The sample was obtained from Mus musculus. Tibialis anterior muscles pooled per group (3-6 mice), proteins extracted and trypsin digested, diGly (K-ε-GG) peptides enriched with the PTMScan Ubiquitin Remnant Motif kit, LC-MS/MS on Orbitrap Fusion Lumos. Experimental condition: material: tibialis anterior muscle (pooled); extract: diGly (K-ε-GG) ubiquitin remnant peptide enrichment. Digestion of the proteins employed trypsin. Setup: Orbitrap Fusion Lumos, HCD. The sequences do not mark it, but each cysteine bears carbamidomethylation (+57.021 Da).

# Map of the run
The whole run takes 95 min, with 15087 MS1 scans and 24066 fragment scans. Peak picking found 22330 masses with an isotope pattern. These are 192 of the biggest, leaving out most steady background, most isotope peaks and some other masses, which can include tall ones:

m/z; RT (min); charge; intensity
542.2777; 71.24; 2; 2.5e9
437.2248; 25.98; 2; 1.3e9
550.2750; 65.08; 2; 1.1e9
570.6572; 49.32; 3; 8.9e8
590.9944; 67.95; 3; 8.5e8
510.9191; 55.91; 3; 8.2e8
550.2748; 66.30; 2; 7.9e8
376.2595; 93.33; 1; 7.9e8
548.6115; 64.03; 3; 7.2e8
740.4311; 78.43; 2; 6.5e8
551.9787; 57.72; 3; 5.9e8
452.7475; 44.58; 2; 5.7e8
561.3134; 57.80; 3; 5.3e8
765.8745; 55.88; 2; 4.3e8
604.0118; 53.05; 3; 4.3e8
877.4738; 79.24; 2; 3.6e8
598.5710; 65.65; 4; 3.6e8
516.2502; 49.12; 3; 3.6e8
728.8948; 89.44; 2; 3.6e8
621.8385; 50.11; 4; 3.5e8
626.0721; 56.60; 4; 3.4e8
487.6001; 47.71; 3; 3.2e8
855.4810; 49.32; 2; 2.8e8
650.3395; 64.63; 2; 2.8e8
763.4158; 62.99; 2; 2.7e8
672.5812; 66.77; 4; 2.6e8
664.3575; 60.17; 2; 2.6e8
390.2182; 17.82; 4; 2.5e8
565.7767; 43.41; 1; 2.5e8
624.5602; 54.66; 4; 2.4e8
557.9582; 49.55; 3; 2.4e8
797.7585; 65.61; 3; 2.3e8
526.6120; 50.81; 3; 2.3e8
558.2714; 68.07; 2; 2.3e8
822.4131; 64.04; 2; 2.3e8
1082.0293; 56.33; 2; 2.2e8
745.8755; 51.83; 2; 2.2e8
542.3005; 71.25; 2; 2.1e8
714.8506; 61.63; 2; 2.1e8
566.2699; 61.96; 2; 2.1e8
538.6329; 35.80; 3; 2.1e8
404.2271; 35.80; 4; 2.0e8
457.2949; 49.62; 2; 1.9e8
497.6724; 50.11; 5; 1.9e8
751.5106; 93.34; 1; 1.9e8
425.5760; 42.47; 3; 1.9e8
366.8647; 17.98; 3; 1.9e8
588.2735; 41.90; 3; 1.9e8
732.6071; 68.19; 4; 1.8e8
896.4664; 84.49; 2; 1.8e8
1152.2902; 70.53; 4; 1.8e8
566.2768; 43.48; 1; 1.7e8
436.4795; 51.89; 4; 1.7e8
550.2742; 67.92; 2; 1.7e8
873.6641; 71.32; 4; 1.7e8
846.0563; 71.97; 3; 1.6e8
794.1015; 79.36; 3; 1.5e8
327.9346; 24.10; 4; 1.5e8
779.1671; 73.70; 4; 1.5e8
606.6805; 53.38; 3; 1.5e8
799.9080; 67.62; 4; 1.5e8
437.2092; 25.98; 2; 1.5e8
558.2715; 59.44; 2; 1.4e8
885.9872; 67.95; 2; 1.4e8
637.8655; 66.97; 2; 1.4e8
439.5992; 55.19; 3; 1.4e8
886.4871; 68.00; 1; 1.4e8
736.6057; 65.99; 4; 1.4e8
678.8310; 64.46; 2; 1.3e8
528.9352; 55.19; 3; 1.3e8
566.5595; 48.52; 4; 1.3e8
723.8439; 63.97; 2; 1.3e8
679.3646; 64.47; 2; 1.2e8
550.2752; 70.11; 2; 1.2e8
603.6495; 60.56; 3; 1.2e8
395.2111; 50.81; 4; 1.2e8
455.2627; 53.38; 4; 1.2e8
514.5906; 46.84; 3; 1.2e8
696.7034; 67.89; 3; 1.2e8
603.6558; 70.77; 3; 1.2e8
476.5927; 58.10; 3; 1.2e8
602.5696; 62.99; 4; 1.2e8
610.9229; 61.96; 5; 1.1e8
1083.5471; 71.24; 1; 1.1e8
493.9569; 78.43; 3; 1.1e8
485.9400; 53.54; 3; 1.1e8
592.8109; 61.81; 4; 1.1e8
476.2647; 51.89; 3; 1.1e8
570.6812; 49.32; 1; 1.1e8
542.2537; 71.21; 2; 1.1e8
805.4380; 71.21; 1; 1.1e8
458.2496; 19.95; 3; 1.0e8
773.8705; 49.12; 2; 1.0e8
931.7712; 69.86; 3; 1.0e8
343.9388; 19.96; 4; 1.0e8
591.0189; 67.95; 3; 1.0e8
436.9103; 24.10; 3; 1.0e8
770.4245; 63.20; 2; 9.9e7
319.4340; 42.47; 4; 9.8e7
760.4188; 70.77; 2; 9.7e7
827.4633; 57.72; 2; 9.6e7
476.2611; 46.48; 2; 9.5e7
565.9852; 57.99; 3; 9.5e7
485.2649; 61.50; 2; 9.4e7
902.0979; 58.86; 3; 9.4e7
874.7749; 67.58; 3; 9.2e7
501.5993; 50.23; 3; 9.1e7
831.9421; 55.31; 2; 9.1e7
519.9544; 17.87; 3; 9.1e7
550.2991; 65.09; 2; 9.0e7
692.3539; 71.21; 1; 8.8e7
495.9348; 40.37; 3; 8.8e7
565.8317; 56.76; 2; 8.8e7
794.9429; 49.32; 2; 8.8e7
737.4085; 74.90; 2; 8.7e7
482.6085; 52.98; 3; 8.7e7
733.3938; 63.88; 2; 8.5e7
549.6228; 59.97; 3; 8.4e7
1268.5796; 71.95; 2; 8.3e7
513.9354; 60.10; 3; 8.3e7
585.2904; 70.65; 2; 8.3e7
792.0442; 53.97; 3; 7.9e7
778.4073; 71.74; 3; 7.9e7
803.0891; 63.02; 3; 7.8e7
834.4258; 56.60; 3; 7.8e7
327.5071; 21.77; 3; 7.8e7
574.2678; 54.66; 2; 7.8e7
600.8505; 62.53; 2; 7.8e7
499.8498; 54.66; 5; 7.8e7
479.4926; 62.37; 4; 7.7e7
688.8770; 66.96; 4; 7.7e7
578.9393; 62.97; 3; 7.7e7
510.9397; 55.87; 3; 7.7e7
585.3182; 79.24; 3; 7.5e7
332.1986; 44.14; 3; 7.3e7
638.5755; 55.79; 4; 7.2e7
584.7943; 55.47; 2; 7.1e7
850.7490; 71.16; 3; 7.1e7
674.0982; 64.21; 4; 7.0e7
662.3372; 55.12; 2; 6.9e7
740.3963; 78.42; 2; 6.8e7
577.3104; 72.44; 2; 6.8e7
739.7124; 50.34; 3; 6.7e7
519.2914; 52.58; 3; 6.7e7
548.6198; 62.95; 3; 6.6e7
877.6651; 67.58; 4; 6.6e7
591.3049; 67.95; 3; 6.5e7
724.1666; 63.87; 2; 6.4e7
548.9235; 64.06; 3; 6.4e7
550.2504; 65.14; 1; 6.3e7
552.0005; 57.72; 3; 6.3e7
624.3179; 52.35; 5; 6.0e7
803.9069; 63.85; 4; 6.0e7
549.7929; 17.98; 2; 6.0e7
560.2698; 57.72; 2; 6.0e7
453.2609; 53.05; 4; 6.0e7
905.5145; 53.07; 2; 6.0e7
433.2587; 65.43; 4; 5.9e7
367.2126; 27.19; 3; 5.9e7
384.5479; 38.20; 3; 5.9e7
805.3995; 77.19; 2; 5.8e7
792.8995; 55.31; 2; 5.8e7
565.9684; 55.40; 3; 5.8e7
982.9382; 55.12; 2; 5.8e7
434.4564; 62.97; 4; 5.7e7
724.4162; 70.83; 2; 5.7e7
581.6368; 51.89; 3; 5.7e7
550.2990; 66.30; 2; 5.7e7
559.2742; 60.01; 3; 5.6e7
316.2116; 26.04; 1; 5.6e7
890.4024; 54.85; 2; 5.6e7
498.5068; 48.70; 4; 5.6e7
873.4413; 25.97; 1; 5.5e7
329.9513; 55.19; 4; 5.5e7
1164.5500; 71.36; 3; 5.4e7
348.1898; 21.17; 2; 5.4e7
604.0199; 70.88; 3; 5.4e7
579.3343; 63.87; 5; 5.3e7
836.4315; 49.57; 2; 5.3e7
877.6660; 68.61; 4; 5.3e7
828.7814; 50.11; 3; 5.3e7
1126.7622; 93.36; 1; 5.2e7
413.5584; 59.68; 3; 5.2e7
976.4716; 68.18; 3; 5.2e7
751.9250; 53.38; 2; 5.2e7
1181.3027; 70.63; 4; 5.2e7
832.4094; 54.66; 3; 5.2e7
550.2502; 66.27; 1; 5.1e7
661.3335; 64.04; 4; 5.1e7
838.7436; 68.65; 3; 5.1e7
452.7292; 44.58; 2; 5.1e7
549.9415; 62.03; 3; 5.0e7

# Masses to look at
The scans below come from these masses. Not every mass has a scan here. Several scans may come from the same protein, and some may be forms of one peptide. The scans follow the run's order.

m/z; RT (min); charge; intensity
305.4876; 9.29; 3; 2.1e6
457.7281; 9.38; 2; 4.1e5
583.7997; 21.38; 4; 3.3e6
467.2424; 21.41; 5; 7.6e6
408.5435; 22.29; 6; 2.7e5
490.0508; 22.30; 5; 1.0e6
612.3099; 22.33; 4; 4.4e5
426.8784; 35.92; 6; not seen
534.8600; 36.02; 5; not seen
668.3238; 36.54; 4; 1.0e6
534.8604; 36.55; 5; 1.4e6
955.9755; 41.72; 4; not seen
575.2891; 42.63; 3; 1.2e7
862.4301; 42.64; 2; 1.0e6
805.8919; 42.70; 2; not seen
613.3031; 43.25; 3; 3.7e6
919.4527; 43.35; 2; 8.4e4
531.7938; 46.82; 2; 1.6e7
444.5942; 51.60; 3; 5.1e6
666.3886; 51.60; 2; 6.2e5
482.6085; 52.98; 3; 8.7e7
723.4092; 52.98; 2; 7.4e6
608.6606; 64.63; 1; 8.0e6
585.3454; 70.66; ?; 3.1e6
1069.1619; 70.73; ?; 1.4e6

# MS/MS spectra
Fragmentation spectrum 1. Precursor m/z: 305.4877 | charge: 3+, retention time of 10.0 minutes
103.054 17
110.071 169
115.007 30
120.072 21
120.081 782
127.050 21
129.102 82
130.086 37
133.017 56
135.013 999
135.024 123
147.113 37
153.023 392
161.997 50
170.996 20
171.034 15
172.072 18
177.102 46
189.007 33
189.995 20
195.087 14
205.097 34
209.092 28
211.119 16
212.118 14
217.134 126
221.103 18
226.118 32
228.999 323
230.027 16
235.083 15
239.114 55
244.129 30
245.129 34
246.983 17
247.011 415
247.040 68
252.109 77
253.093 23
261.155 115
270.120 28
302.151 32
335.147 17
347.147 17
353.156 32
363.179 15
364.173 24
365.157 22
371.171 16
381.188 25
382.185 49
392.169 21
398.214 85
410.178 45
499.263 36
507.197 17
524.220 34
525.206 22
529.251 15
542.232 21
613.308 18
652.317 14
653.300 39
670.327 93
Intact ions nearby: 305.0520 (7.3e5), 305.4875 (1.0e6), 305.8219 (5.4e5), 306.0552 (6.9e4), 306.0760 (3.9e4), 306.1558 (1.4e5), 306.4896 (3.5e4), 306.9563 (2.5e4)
Best match: PFGNTHNK
How sure: 99%
Fragment assignments:
m/z 110.071: H immonium
m/z 120.081: F immonium
m/z 129.102: y1-H2O
m/z 130.086: y1-NH3
m/z 147.113: y1
m/z 217.134: a2
m/z 244.129: y2-NH3
m/z 245.129: b2
m/z 261.155: y2
m/z 302.151: b3
m/z 335.147: internal NTH-H2O
m/z 353.156: internal NTH
m/z 381.188: y3-NH3
m/z 398.214: y3
m/z 410.178: internal GNTH
m/z 499.263: y4
m/z 613.308: y5
m/z 652.317: y6-H2O
m/z 653.300: y6-NH3
m/z 670.327: y6

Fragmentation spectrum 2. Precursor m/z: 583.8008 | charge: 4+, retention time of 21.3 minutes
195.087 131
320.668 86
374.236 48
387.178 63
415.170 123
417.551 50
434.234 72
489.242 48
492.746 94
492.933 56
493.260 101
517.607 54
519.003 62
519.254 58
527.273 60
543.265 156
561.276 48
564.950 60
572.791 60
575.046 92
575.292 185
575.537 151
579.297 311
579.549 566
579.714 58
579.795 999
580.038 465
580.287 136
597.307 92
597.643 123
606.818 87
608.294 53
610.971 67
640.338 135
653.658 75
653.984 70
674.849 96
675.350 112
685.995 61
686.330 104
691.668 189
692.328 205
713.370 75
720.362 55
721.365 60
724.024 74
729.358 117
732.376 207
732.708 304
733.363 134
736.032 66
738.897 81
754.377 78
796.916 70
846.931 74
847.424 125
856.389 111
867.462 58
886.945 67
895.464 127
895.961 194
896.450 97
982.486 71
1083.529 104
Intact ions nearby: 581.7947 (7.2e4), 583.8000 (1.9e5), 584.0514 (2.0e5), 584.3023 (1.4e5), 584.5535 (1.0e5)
Best match: HGGYKPTDKHKTDLNHENLK
How sure: 99%
Fragment assignments:
m/z 195.087: b2
m/z 320.668: b6^2
m/z 374.236: y3
m/z 387.178: a4
m/z 415.170: b4
m/z 434.234: y7^2
m/z 489.242: b13^3
m/z 492.746: b9^2
m/z 492.933: y12^3
m/z 543.265: b5
m/z 561.276: b10^2
m/z 564.950: b15^3
m/z 579.297: p-H2O^4
m/z 579.549: p-NH3^4
m/z 579.795: p-NH3^4 M+1
m/z 597.307: y15^3
m/z 597.643: y15^3 M+1
m/z 640.338: y5
m/z 653.658: b17^3
m/z 674.849: y11^2
m/z 675.350: y11^2 M+1
m/z 691.668: b18^3
m/z 713.370: y18^3
m/z 729.358: b19^3
m/z 732.376: y19^3
m/z 732.708: y19^3 M+1
m/z 733.363: b13^2
m/z 738.897: y12^2
m/z 754.377: y6
m/z 846.931: b15^2
m/z 856.389: b8
m/z 867.462: y7
m/z 886.945: y15-NH3^2
m/z 895.464: y15^2
m/z 895.961: y15^2 M+1
m/z 982.486: y8
m/z 1083.529: y9

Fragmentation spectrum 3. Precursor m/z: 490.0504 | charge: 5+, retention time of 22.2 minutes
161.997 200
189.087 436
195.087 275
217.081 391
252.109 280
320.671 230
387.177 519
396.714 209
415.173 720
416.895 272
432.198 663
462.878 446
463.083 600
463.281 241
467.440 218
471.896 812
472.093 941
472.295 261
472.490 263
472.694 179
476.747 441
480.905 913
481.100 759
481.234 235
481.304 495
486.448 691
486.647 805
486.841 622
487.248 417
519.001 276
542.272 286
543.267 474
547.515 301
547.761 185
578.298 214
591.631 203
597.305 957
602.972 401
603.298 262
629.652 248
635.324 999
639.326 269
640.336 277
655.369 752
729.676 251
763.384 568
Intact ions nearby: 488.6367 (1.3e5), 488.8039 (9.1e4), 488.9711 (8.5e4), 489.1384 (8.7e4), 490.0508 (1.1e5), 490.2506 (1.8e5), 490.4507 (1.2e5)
Relative to scan 2, this peptide measures about 114.04 Da heavier. Shared peaks include scan 2's b2, b4, b5 and y5. Moved by the same mass, divided by the ion's charge: scan 2's b15^3 to 602.972, b18^3 to 729.676, y15^3 to 635.324.
Best match: HGGYKPTDK(gg)HKTDLNHENLK
How sure: 50%
Not ruled out: HGGYKPTDKHK(gg)TDLNHENLK (confidence 35%)
The peaks do not settle the modification site.
Fragment assignments, assuming the first:
m/z 195.087: b2
m/z 252.109: b3
m/z 320.671: y5^2
m/z 387.177: a4
m/z 415.173: b4
m/z 486.448: p-H2O^5
m/z 486.647: p-NH3^5
m/z 542.272: y9^2
m/z 543.267: b5
m/z 597.305: y10-H2O^2
m/z 602.972: b15^3
m/z 635.324: y15^3
m/z 640.336: y5
m/z 729.676: b18^3

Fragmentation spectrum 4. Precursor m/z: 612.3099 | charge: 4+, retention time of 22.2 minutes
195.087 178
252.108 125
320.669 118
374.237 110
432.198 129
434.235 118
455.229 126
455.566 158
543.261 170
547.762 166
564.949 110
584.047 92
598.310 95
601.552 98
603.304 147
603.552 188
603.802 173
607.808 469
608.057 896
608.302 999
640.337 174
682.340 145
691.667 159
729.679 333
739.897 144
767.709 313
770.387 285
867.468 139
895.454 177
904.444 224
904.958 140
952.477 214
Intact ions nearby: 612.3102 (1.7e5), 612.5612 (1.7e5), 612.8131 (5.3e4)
Compared with scan 2, the neutral mass is about 114.04 Da heavier. Shared peaks include that scan's b2, b5, y3, y5, y7 and y7^2. Moved by the same mass, divided by the ion's charge: scan 2's b17^3 to 691.667, b18^3 to 729.679, y15^2 to 952.477, y19^3 to 770.387.
Best match: HGGYKPTDKHK(gg)TDLNHENLK
How sure: 60%
Not ruled out: HGGYKPTDK(gg)HKTDLNHENLK (confidence 35%)
The peaks do not settle the modification site.
Fragment assignments, assuming the first:
m/z 195.087: b2
m/z 252.108: b3
m/z 320.669: y5^2
m/z 374.237: y3
m/z 434.235: y7^2
m/z 455.229: b11^3
m/z 455.566: b11^3 M+1
m/z 543.261: b5
m/z 564.949: b14^3
m/z 607.808: p-H2O^4
m/z 608.057: p-NH3^4
m/z 640.337: y5
m/z 682.340: b11^2
m/z 691.667: b17^3
m/z 729.679: b18^3
m/z 770.387: y19^3
m/z 867.468: y7
m/z 952.477: y15^2

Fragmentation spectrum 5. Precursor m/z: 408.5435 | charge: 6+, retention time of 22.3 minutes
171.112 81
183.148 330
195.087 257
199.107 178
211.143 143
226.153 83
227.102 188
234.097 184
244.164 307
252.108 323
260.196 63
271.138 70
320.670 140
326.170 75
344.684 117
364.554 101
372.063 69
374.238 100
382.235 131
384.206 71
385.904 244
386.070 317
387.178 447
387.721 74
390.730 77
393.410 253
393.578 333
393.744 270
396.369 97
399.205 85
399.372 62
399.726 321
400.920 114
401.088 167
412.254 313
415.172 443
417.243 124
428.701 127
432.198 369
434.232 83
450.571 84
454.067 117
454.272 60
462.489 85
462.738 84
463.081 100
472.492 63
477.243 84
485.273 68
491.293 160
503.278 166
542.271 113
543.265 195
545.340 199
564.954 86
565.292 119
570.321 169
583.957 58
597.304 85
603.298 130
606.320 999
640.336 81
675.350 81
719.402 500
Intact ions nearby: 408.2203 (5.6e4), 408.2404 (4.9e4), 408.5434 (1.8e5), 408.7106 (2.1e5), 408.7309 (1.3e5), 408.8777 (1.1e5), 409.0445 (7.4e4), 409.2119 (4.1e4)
Compared with scan 2, the neutral mass is about 114.04 Da heavier. Shared peaks include scan 2's b2, b4, b5, y3, y5 and y7^2.
Best match: HGGYKPTDK(gg)HKTDLNHENLK
How sure: 70%
Not ruled out: HGGYKPTDKHK(gg)TDLNHENLK (confidence 30%)
The peaks do not settle the modification site.
Fragment assignments, assuming the first:
m/z 195.087: b2
m/z 234.097: b3-H2O
m/z 252.108: b3
m/z 260.196: y2
m/z 320.670: y5^2
m/z 374.238: y3
m/z 387.178: a4
m/z 415.172: b4
m/z 428.701: b8^2
m/z 434.232: y7^2
m/z 485.273: y4-H2O
m/z 503.278: y4
m/z 542.271: y9^2
m/z 543.265: b5
m/z 564.954: b14^3
m/z 565.292: b14^3 M+1
m/z 606.320: y10^2
m/z 640.336: y5

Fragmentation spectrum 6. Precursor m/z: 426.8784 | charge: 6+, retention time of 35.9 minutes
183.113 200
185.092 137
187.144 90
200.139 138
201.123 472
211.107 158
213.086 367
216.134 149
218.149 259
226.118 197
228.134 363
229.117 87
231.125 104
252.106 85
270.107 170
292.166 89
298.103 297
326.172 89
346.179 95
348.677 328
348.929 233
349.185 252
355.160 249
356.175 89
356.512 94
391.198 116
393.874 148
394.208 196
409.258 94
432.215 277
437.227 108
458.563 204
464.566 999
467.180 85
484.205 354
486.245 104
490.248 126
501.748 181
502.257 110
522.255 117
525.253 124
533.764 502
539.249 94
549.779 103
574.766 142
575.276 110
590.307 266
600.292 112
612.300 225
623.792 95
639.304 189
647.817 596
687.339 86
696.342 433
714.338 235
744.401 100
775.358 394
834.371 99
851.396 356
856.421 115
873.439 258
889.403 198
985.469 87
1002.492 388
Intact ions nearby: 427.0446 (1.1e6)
Best match: LNYKPQEEYPDLSKHNNHMAK
How sure: 99%
Fragment assignments:
m/z 185.092: internal PD-CO
m/z 200.139: a2
m/z 201.123: y2-NH3
m/z 211.107: b2-NH3
m/z 213.086: internal PD
m/z 216.134: internal SK
m/z 218.149: y2
m/z 226.118: internal PQ
m/z 228.134: b2
m/z 229.117: internal DL
m/z 292.166: internal YK
m/z 326.172: internal PDL
m/z 349.185: y3
m/z 355.160: internal PQE
m/z 356.175: y9^3
m/z 356.512: y9^3 M+1
m/z 391.198: b3
m/z 393.874: y10^3
m/z 394.208: y10^3 M+1
m/z 432.215: y11^3
m/z 437.227: b7^2
m/z 464.566: y12^3
m/z 484.205: internal PQEE
m/z 486.245: y4
m/z 490.248: y8^2
m/z 501.748: b8^2
m/z 502.257: b4-NH3
m/z 525.253: y9-NH3^2
m/z 533.764: y9^2
m/z 574.766: b9-NH3^2
m/z 590.307: y10^2
m/z 600.292: y5
m/z 639.304: y11-NH3^2
m/z 647.817: y11^2
m/z 687.339: y12-H2O^2
m/z 696.342: y12^2
m/z 714.338: y6
m/z 744.401: b6
m/z 834.371: y7-NH3
m/z 851.396: y7
m/z 856.421: b7-NH3
m/z 873.439: b7
m/z 985.469: b8-NH3
m/z 1002.492: b8

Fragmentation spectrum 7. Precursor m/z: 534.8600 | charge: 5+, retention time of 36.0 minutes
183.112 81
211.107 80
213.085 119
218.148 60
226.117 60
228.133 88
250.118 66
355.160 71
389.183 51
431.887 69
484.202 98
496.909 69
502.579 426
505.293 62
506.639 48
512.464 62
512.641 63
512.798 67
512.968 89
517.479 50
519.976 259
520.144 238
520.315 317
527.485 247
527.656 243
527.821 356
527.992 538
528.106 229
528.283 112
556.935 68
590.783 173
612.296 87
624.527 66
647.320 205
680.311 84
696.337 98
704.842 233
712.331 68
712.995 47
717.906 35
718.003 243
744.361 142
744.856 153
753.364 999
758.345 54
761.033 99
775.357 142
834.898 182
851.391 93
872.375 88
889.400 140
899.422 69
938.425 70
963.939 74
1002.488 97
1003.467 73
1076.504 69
Relative to scan 6, this peptide measures about 114.04 Da heavier. Shared peaks include that scan's b2, b8, y2 and y7. Shifted by that mass, divided by the ion's charge: scan 6's y9^2 to 590.783, y10^2 to 647.320, y10^3 to 431.887, y11^2 to 704.842, y12^2 to 753.364.
Best match: LNYKPQEEYPDLSK(gg)HNNHMAK
How sure: 98%
Fragment assignments:
m/z 211.107: b2-NH3
m/z 213.085: internal PD
m/z 218.148: y2
m/z 226.117: internal PQ
m/z 228.133: b2
m/z 355.160: internal PQE
m/z 431.887: y10^3
m/z 484.202: internal PQEE
m/z 502.579: y12^3
m/z 556.935: y13^3
m/z 590.783: y9^2
m/z 647.320: y10^2
m/z 680.311: b11-H2O^2
m/z 704.842: y11^2
m/z 718.003: y17^3
m/z 744.361: y12-H2O^2
m/z 744.856: y12-NH3^2
m/z 753.364: y12^2
m/z 834.898: y13^2
m/z 851.391: y7
m/z 899.422: y14^2
m/z 963.939: y15^2
m/z 1002.488: b8
m/z 1076.504: y17^2

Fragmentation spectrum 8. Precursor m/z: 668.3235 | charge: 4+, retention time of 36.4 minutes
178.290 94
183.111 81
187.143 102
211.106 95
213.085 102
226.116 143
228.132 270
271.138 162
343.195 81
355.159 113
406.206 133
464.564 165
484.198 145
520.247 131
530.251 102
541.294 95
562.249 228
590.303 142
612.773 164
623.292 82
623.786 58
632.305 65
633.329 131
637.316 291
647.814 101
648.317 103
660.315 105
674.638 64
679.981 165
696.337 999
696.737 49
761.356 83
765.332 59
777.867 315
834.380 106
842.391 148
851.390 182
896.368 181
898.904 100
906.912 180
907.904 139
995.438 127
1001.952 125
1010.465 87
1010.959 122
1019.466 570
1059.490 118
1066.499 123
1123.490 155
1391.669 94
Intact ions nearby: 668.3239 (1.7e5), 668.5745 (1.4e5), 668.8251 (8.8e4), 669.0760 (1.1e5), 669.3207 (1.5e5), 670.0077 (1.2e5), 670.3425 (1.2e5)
Relative to scan 6, the neutral mass is about 114.04 Da heavier. Shared peaks include that scan's b2, y7, y10^2, y11^2, y12^2 and y12^3.
Best match: LNYK(gg)PQEEYPDLSKHNNHMAK
How sure: 90%
Fragment assignments:
m/z 211.106: b2-NH3
m/z 213.085: internal PD
m/z 226.116: internal PQ
m/z 228.132: b2
m/z 355.159: internal PQE
m/z 406.206: internal YK(gg)
m/z 464.564: y12^3
m/z 484.198: internal PQEE
m/z 520.247: internal NYK(gg)
m/z 541.294: internal PDLSK
m/z 590.303: y10^2
m/z 633.329: b4
m/z 647.814: y11^2
m/z 648.317: y11^2 M+1
m/z 679.981: y17^3
m/z 696.337: y12^2
m/z 777.867: y13^2
m/z 842.391: y14^2
m/z 851.390: y7
m/z 906.912: y15^2
m/z 1010.465: y17-H2O^2
m/z 1010.959: y17-NH3^2
m/z 1019.466: y17^2
m/z 1391.669: y12
Probably mixed in: LTGAVMHYGNM(ox)K/2 at m/z 669.32, with b4 343.195, y6 765.332, y7 896.368, y8 995.438, y10 1123.490

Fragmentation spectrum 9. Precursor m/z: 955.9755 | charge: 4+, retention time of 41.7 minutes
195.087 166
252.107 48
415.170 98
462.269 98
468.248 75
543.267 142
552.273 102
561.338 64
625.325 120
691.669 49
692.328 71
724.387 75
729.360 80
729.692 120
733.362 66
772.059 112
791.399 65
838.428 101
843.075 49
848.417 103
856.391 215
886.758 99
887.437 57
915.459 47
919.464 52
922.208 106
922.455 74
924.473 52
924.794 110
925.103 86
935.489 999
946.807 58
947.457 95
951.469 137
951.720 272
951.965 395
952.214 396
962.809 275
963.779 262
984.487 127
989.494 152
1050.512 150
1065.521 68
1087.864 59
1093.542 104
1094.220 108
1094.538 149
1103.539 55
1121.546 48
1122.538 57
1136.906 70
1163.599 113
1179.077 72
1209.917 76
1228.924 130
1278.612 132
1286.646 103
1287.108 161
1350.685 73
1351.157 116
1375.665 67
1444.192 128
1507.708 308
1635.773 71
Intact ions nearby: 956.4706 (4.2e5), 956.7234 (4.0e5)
Compared with scan 2, this peptide measures about 1488.70 Da heavier. The peaks in common include scan 2's b2, b4, b5, b8, b13^2, b18^3 and b19^3.
Best match: HGGYKPTDKHKTDLNHENLKGGDDLDPNYVLSSR
How sure: 99%
Fragment assignments:
m/z 195.087: b2
m/z 252.107: b3
m/z 415.170: b4
m/z 462.269: y4
m/z 468.248: y8^2
m/z 543.267: b5
m/z 552.273: b10-H2O^2
m/z 561.338: y5
m/z 625.325: b11^2
m/z 691.669: b18^3
m/z 724.387: y6
m/z 729.360: b19^3
m/z 729.692: b19^3 M+1
m/z 733.362: b13^2
m/z 772.059: b20^3
m/z 838.428: y7
m/z 848.417: b23^3
m/z 856.391: b8
m/z 886.758: b24^3
m/z 915.459: b16^2
m/z 935.489: y8
m/z 951.469: p-H2O^4
m/z 951.720: p-NH3^4
m/z 951.965: p-NH3^4 M+1
m/z 952.214: p-NH3^4 M+2
m/z 962.809: b26^3
m/z 984.487: b9
m/z 1050.512: y9
m/z 1093.542: b19^2
m/z 1103.539: b10-H2O
m/z 1121.546: b10
m/z 1163.599: y10
m/z 1278.612: y11
m/z 1350.685: b12
m/z 1375.665: y12-H2O
m/z 1507.708: y14
m/z 1635.773: y15

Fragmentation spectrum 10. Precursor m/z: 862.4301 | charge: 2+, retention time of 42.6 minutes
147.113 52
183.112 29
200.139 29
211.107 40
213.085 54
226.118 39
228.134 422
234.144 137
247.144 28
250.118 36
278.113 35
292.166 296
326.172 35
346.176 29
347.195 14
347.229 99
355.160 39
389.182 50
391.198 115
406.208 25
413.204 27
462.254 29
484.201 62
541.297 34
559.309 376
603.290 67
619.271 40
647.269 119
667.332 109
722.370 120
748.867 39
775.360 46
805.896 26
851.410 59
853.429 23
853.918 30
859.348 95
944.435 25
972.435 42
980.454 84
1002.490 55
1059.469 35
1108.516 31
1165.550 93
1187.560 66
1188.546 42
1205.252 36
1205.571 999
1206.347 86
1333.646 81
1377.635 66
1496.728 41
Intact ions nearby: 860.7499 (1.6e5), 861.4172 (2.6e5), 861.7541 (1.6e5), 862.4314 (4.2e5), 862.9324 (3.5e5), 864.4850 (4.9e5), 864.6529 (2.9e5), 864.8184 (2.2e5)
Against scan 6, this peptide measures about 832.38 Da lighter. Shared peaks include that scan's b2, b3 and b8.
Best match: LNYKPQEEYPDLSK
How sure: 99%
Fragment assignments:
m/z 147.113: y1
m/z 200.139: a2
m/z 211.107: b2-NH3
m/z 213.085: internal PD
m/z 226.118: internal PQ
m/z 228.134: b2
m/z 234.144: y2
m/z 250.118: internal NY-CO
m/z 278.113: internal NY
m/z 292.166: internal YK
m/z 326.172: internal PDL
m/z 347.229: y3
m/z 355.160: internal PQE
m/z 391.198: b3
m/z 406.208: internal NYK
m/z 413.204: internal PDLS
m/z 462.254: y4
m/z 484.201: internal PQEE
m/z 541.297: y5-H2O
m/z 559.309: y5
m/z 603.290: y10^2
m/z 647.269: internal PQEEY
m/z 667.332: y11^2
m/z 722.370: y6
m/z 748.867: y12^2
m/z 805.896: y13^2
m/z 851.410: y7
m/z 853.429: p-H2O^2
m/z 853.918: p-NH3^2
m/z 980.454: y8
m/z 1002.490: b8
m/z 1108.516: y9
m/z 1165.550: b9
m/z 1187.560: y10-H2O
m/z 1188.546: y10-NH3
m/z 1205.571: y10
m/z 1333.646: y11
m/z 1377.635: b11
m/z 1496.728: y12

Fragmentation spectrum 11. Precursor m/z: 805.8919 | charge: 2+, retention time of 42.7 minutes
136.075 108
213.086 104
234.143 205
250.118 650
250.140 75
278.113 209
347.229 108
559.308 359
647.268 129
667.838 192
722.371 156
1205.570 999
Against scan 10, the neutral mass is about 113.08 Da lighter. The peaks in common include that scan's y2, y3, y5, y6 and y10. Shifted by that mass: scan 10's b3 to 278.113 (b2 here).
Best match: NYKPQEEYPDLSK
How sure: 99%
Fragment assignments:
m/z 136.075: Y immonium
m/z 213.086: internal PD
m/z 234.143: y2
m/z 250.118: a2
m/z 278.113: b2
m/z 347.229: y3
m/z 559.308: y5
m/z 647.268: internal PQEEY
m/z 722.371: y6
m/z 1205.570: y10

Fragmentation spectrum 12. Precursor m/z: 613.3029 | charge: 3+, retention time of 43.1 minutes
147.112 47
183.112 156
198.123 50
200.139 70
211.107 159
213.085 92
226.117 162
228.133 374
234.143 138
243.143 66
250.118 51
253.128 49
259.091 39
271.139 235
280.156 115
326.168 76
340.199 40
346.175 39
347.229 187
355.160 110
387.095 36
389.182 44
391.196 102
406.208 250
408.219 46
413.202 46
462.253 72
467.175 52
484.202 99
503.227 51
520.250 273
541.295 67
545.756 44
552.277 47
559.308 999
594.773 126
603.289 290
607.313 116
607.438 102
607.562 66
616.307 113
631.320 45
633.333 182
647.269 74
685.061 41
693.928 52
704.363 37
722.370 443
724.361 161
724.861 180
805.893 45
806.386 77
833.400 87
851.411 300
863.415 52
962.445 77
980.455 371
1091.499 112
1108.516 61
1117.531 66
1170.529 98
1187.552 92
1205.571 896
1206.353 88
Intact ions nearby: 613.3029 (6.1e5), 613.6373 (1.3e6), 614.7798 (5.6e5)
Against scan 10, the neutral mass is about 114.04 Da heavier. Recurring here: that scan's y4, y5, y6, y7, y8, y9, y10 and y10^2. Shifted by that mass, divided by the ion's charge: that scan's y11^2 to 724.361, y12^2 to 805.893.
Best match: LNYK(gg)PQEEYPDLSK
How sure: 99%
Fragment assignments:
m/z 147.112: y1
m/z 198.123: internal PQ-CO
m/z 200.139: a2
m/z 211.107: b2-NH3
m/z 213.085: internal PD
m/z 226.117: internal PQ
m/z 228.133: b2
m/z 234.143: y2
m/z 259.091: internal EE
m/z 280.156: y5^2
m/z 326.168: internal PDL
m/z 340.199: internal K(gg)P
m/z 347.229: y3
m/z 355.160: internal PQE
m/z 391.196: b3
m/z 406.208: internal YK(gg)
m/z 413.202: internal PDLS
m/z 462.253: y4
m/z 484.202: internal PQEE
m/z 520.250: internal NYK(gg)
m/z 541.295: y5-H2O
m/z 545.756: y9-H2O^2
m/z 559.308: y5
m/z 594.773: y10-NH3^2
m/z 603.289: y10^2
m/z 616.307: b4-NH3
m/z 631.320: internal YK(gg)PQ
m/z 633.333: b4
m/z 647.269: internal PQEEY
m/z 704.363: y6-H2O
m/z 722.370: y6
m/z 724.361: y11^2
m/z 724.861: y11^2 M+1
m/z 805.893: y12^2
m/z 833.400: y7-H2O
m/z 851.411: y7
m/z 962.445: y8-H2O
m/z 980.455: y8
m/z 1091.499: y9-NH3
m/z 1108.516: y9
m/z 1187.552: y10-H2O
m/z 1205.571: y10

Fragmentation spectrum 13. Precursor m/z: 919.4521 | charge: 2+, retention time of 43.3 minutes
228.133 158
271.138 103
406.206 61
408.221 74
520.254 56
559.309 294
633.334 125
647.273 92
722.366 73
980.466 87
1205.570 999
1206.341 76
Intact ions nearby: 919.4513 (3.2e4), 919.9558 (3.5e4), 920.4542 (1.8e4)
Same neutral mass as scan 12, in a different charge state and at about the same time. Recurring here: that scan's b2, b4, y5, y6, y8 and y10.
Best match: LNYK(gg)PQEEYPDLSK
How sure: 90%
Fragment assignments:
m/z 228.133: b2
m/z 406.206: internal YK(gg)
m/z 520.254: internal NYK(gg)
m/z 559.309: y5
m/z 633.334: b4
m/z 722.366: y6
m/z 980.466: y8
m/z 1205.570: y10

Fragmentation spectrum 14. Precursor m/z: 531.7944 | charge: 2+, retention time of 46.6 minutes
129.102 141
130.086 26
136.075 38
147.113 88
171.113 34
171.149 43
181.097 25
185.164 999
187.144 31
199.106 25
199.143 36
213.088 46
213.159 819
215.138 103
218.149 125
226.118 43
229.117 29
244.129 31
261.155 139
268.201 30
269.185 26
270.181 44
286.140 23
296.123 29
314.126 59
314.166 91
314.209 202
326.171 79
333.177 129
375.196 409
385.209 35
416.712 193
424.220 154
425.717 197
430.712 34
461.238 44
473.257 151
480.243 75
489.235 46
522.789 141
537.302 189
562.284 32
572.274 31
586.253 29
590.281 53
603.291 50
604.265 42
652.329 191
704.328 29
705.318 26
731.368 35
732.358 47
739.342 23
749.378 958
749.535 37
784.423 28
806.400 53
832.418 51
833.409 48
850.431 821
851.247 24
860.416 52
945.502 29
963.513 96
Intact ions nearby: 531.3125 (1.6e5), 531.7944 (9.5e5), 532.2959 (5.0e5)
Best match: VLTPDLYNK
How sure: 99%
Fragment assignments:
m/z 129.102: y1-H2O
m/z 130.086: y1-NH3
m/z 136.075: Y immonium
m/z 147.113: y1
m/z 171.113: internal TP-CO
m/z 181.097: internal TP-H2O
m/z 185.164: a2
m/z 187.144: internal LT-CO
m/z 199.106: internal TP
m/z 213.088: internal PD
m/z 213.159: b2
m/z 215.138: internal LT
m/z 229.117: internal DL
m/z 244.129: y2-NH3
m/z 261.155: y2
m/z 314.209: b3
m/z 326.171: internal PDL
m/z 375.196: y6^2
m/z 416.712: y7-H2O^2
m/z 424.220: y3
m/z 425.717: y7^2
m/z 473.257: y8-H2O^2
m/z 489.235: internal PDLY
m/z 522.789: p-H2O^2
m/z 537.302: y4
m/z 652.329: y5
m/z 731.368: y6-H2O
m/z 732.358: y6-NH3
m/z 749.378: y6
m/z 784.423: b7-H2O
m/z 832.418: y7-H2O
m/z 833.409: y7-NH3
m/z 850.431: y7
m/z 945.502: y8-H2O
m/z 963.513: y8

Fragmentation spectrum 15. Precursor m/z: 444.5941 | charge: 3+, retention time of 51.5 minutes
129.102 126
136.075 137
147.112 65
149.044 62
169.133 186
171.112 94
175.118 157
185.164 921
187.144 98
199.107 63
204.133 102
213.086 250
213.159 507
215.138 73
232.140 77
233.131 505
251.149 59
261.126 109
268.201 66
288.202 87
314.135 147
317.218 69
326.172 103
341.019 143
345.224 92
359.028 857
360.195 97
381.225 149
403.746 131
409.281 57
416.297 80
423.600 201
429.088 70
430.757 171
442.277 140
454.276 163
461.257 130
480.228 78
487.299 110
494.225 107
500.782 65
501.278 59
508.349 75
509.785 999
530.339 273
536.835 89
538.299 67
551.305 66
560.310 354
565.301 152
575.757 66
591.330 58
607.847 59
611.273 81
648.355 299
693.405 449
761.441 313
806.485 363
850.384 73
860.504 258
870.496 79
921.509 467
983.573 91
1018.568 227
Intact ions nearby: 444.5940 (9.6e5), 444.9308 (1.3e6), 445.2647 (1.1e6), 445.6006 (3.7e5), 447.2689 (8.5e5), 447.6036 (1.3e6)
Compared with scan 14, this peptide measures about 269.19 Da heavier. The peaks in common include scan 14's b2. Moved by the same mass: scan 14's y1 to 416.297 (y3 here), y2 to 530.339 (y4 here), y3 to 693.405 (y5 here), y4 to 806.485 (y6 here), y5 to 921.509 (y7 here).
Best match: VLTPDLYNKLR
How sure: 99%
Fragment assignments:
m/z 136.075: Y immonium
m/z 171.112: internal TP-CO
m/z 175.118: y1
m/z 185.164: a2
m/z 187.144: internal LT-CO
m/z 199.107: internal TP
m/z 213.086: internal PD
m/z 213.159: b2
m/z 215.138: internal LT
m/z 288.202: y2
m/z 314.135: internal TPD
m/z 326.172: internal PDL
m/z 403.746: y6^2
m/z 416.297: y3
m/z 461.257: y7^2
m/z 500.782: y8-H2O^2
m/z 501.278: y8-NH3^2
m/z 509.785: y8^2
m/z 530.339: y4
m/z 551.305: y9-H2O^2
m/z 560.310: y9^2
m/z 607.847: y10-H2O^2
m/z 693.405: y5
m/z 806.485: y6
m/z 921.509: y7
m/z 1018.568: y8

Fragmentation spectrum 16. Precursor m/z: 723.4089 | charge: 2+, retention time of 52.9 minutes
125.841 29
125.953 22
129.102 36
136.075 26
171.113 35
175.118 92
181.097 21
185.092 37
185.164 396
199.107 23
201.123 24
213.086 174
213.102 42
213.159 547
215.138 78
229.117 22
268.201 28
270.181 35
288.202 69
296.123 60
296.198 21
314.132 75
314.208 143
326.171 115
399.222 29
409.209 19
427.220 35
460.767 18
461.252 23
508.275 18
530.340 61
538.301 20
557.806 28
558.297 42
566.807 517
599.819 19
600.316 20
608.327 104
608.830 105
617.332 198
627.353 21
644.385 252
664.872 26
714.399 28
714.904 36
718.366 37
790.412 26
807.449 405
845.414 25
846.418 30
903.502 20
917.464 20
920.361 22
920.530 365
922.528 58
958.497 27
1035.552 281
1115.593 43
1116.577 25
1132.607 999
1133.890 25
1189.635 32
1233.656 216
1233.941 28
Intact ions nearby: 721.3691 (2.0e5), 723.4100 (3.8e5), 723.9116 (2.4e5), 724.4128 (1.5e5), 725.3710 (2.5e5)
Against scan 15, the neutral mass is about 114.04 Da heavier. The peaks in common include scan 15's b2, y1 and y2. Moved by the same mass, divided by the ion's charge: scan 15's y3 to 530.340, y4 to 644.385, y5 to 807.449, y6 to 920.530, y6^2 to 460.767.
Best match: VLTPDLYNK(gg)LR
How sure: 99%
Fragment assignments:
m/z 136.075: Y immonium
m/z 171.113: internal TP-CO
m/z 175.118: y1
m/z 181.097: internal TP-H2O
m/z 185.092: internal PD-CO
m/z 185.164: a2
m/z 199.107: internal TP
m/z 201.123: internal DL-CO
m/z 213.086: internal PD
m/z 213.159: b2
m/z 215.138: internal LT
m/z 229.117: internal DL
m/z 288.202: y2
m/z 296.123: internal TPD-H2O
m/z 296.198: b3-H2O
m/z 314.132: internal TPD
m/z 314.208: b3
m/z 326.171: internal PDL
m/z 427.220: internal LTPD
m/z 460.767: y6^2
m/z 508.275: b5-H2O
m/z 530.340: y3
m/z 557.806: y8-H2O^2
m/z 558.297: y8-NH3^2
m/z 566.807: y8^2
m/z 608.327: y9-H2O^2
m/z 608.830: y9-H2O^2 M+1
m/z 617.332: y9^2
m/z 627.353: y4-NH3
m/z 644.385: y4
m/z 664.872: y10-H2O^2
m/z 714.399: p-H2O^2
m/z 714.904: p-H2O^2 M+1
m/z 790.412: y5-NH3
m/z 807.449: y5
m/z 845.414: internal PDLYNK(gg)
m/z 903.502: y6-NH3
m/z 920.530: y6
m/z 1035.552: y7
m/z 1115.593: y8-NH3
m/z 1132.607: y8
m/z 1233.656: y9

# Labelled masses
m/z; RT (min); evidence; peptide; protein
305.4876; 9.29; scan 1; PFGNTHNK; Ckm
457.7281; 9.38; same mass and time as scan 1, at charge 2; PFGNTHNK; Ckm
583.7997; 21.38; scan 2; HGGYKPTDKHKTDLNHENLK; Ckm
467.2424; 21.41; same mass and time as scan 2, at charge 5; HGGYKPTDKHKTDLNHENLK; Ckm
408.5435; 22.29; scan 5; HGGYKPTDK(gg)HKTDLNHENLK (site uncertain); Ckm
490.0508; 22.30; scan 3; HGGYKPTDK(gg)HKTDLNHENLK (site uncertain); Ckm
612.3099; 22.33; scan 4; HGGYKPTDKHK(gg)TDLNHENLK (site uncertain); Ckm
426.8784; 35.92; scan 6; LNYKPQEEYPDLSKHNNHMAK; Ckm
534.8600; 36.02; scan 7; LNYKPQEEYPDLSK(gg)HNNHMAK; Ckm
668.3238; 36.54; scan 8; LNYK(gg)PQEEYPDLSKHNNHMAK; Ckm
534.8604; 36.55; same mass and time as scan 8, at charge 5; LNYK(gg)PQEEYPDLSKHNNHMAK; Ckm
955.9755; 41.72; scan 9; HGGYKPTDKHKTDLNHENLKGGDDLDPNYVLSSR; Ckm
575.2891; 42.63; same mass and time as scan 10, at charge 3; LNYKPQEEYPDLSK; Ckm
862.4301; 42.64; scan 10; LNYKPQEEYPDLSK; Ckm
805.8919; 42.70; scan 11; NYKPQEEYPDLSK; Ckm
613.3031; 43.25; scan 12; LNYK(gg)PQEEYPDLSK; Ckm
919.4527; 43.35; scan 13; LNYK(gg)PQEEYPDLSK; Ckm
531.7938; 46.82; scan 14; VLTPDLYNK; Ckm
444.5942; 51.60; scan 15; VLTPDLYNKLR; Ckm
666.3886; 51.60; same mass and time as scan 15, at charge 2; VLTPDLYNKLR; Ckm
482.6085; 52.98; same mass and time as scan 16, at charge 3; VLTPDLYNK(gg)LR; Ckm
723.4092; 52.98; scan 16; VLTPDLYNK(gg)LR; Ckm
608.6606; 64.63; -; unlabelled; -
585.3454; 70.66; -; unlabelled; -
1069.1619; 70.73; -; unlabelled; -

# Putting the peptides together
- Scans 1, 2, 3, 4, 5, 6, 7, 8, 9, 10, 11, 12, 13, 14, 15 and 16: 8 peptides of Creatine kinase M-type (Ckm, P07310). These scans cover residues 2-9, 12-43 and 97-130 of its 381 residues.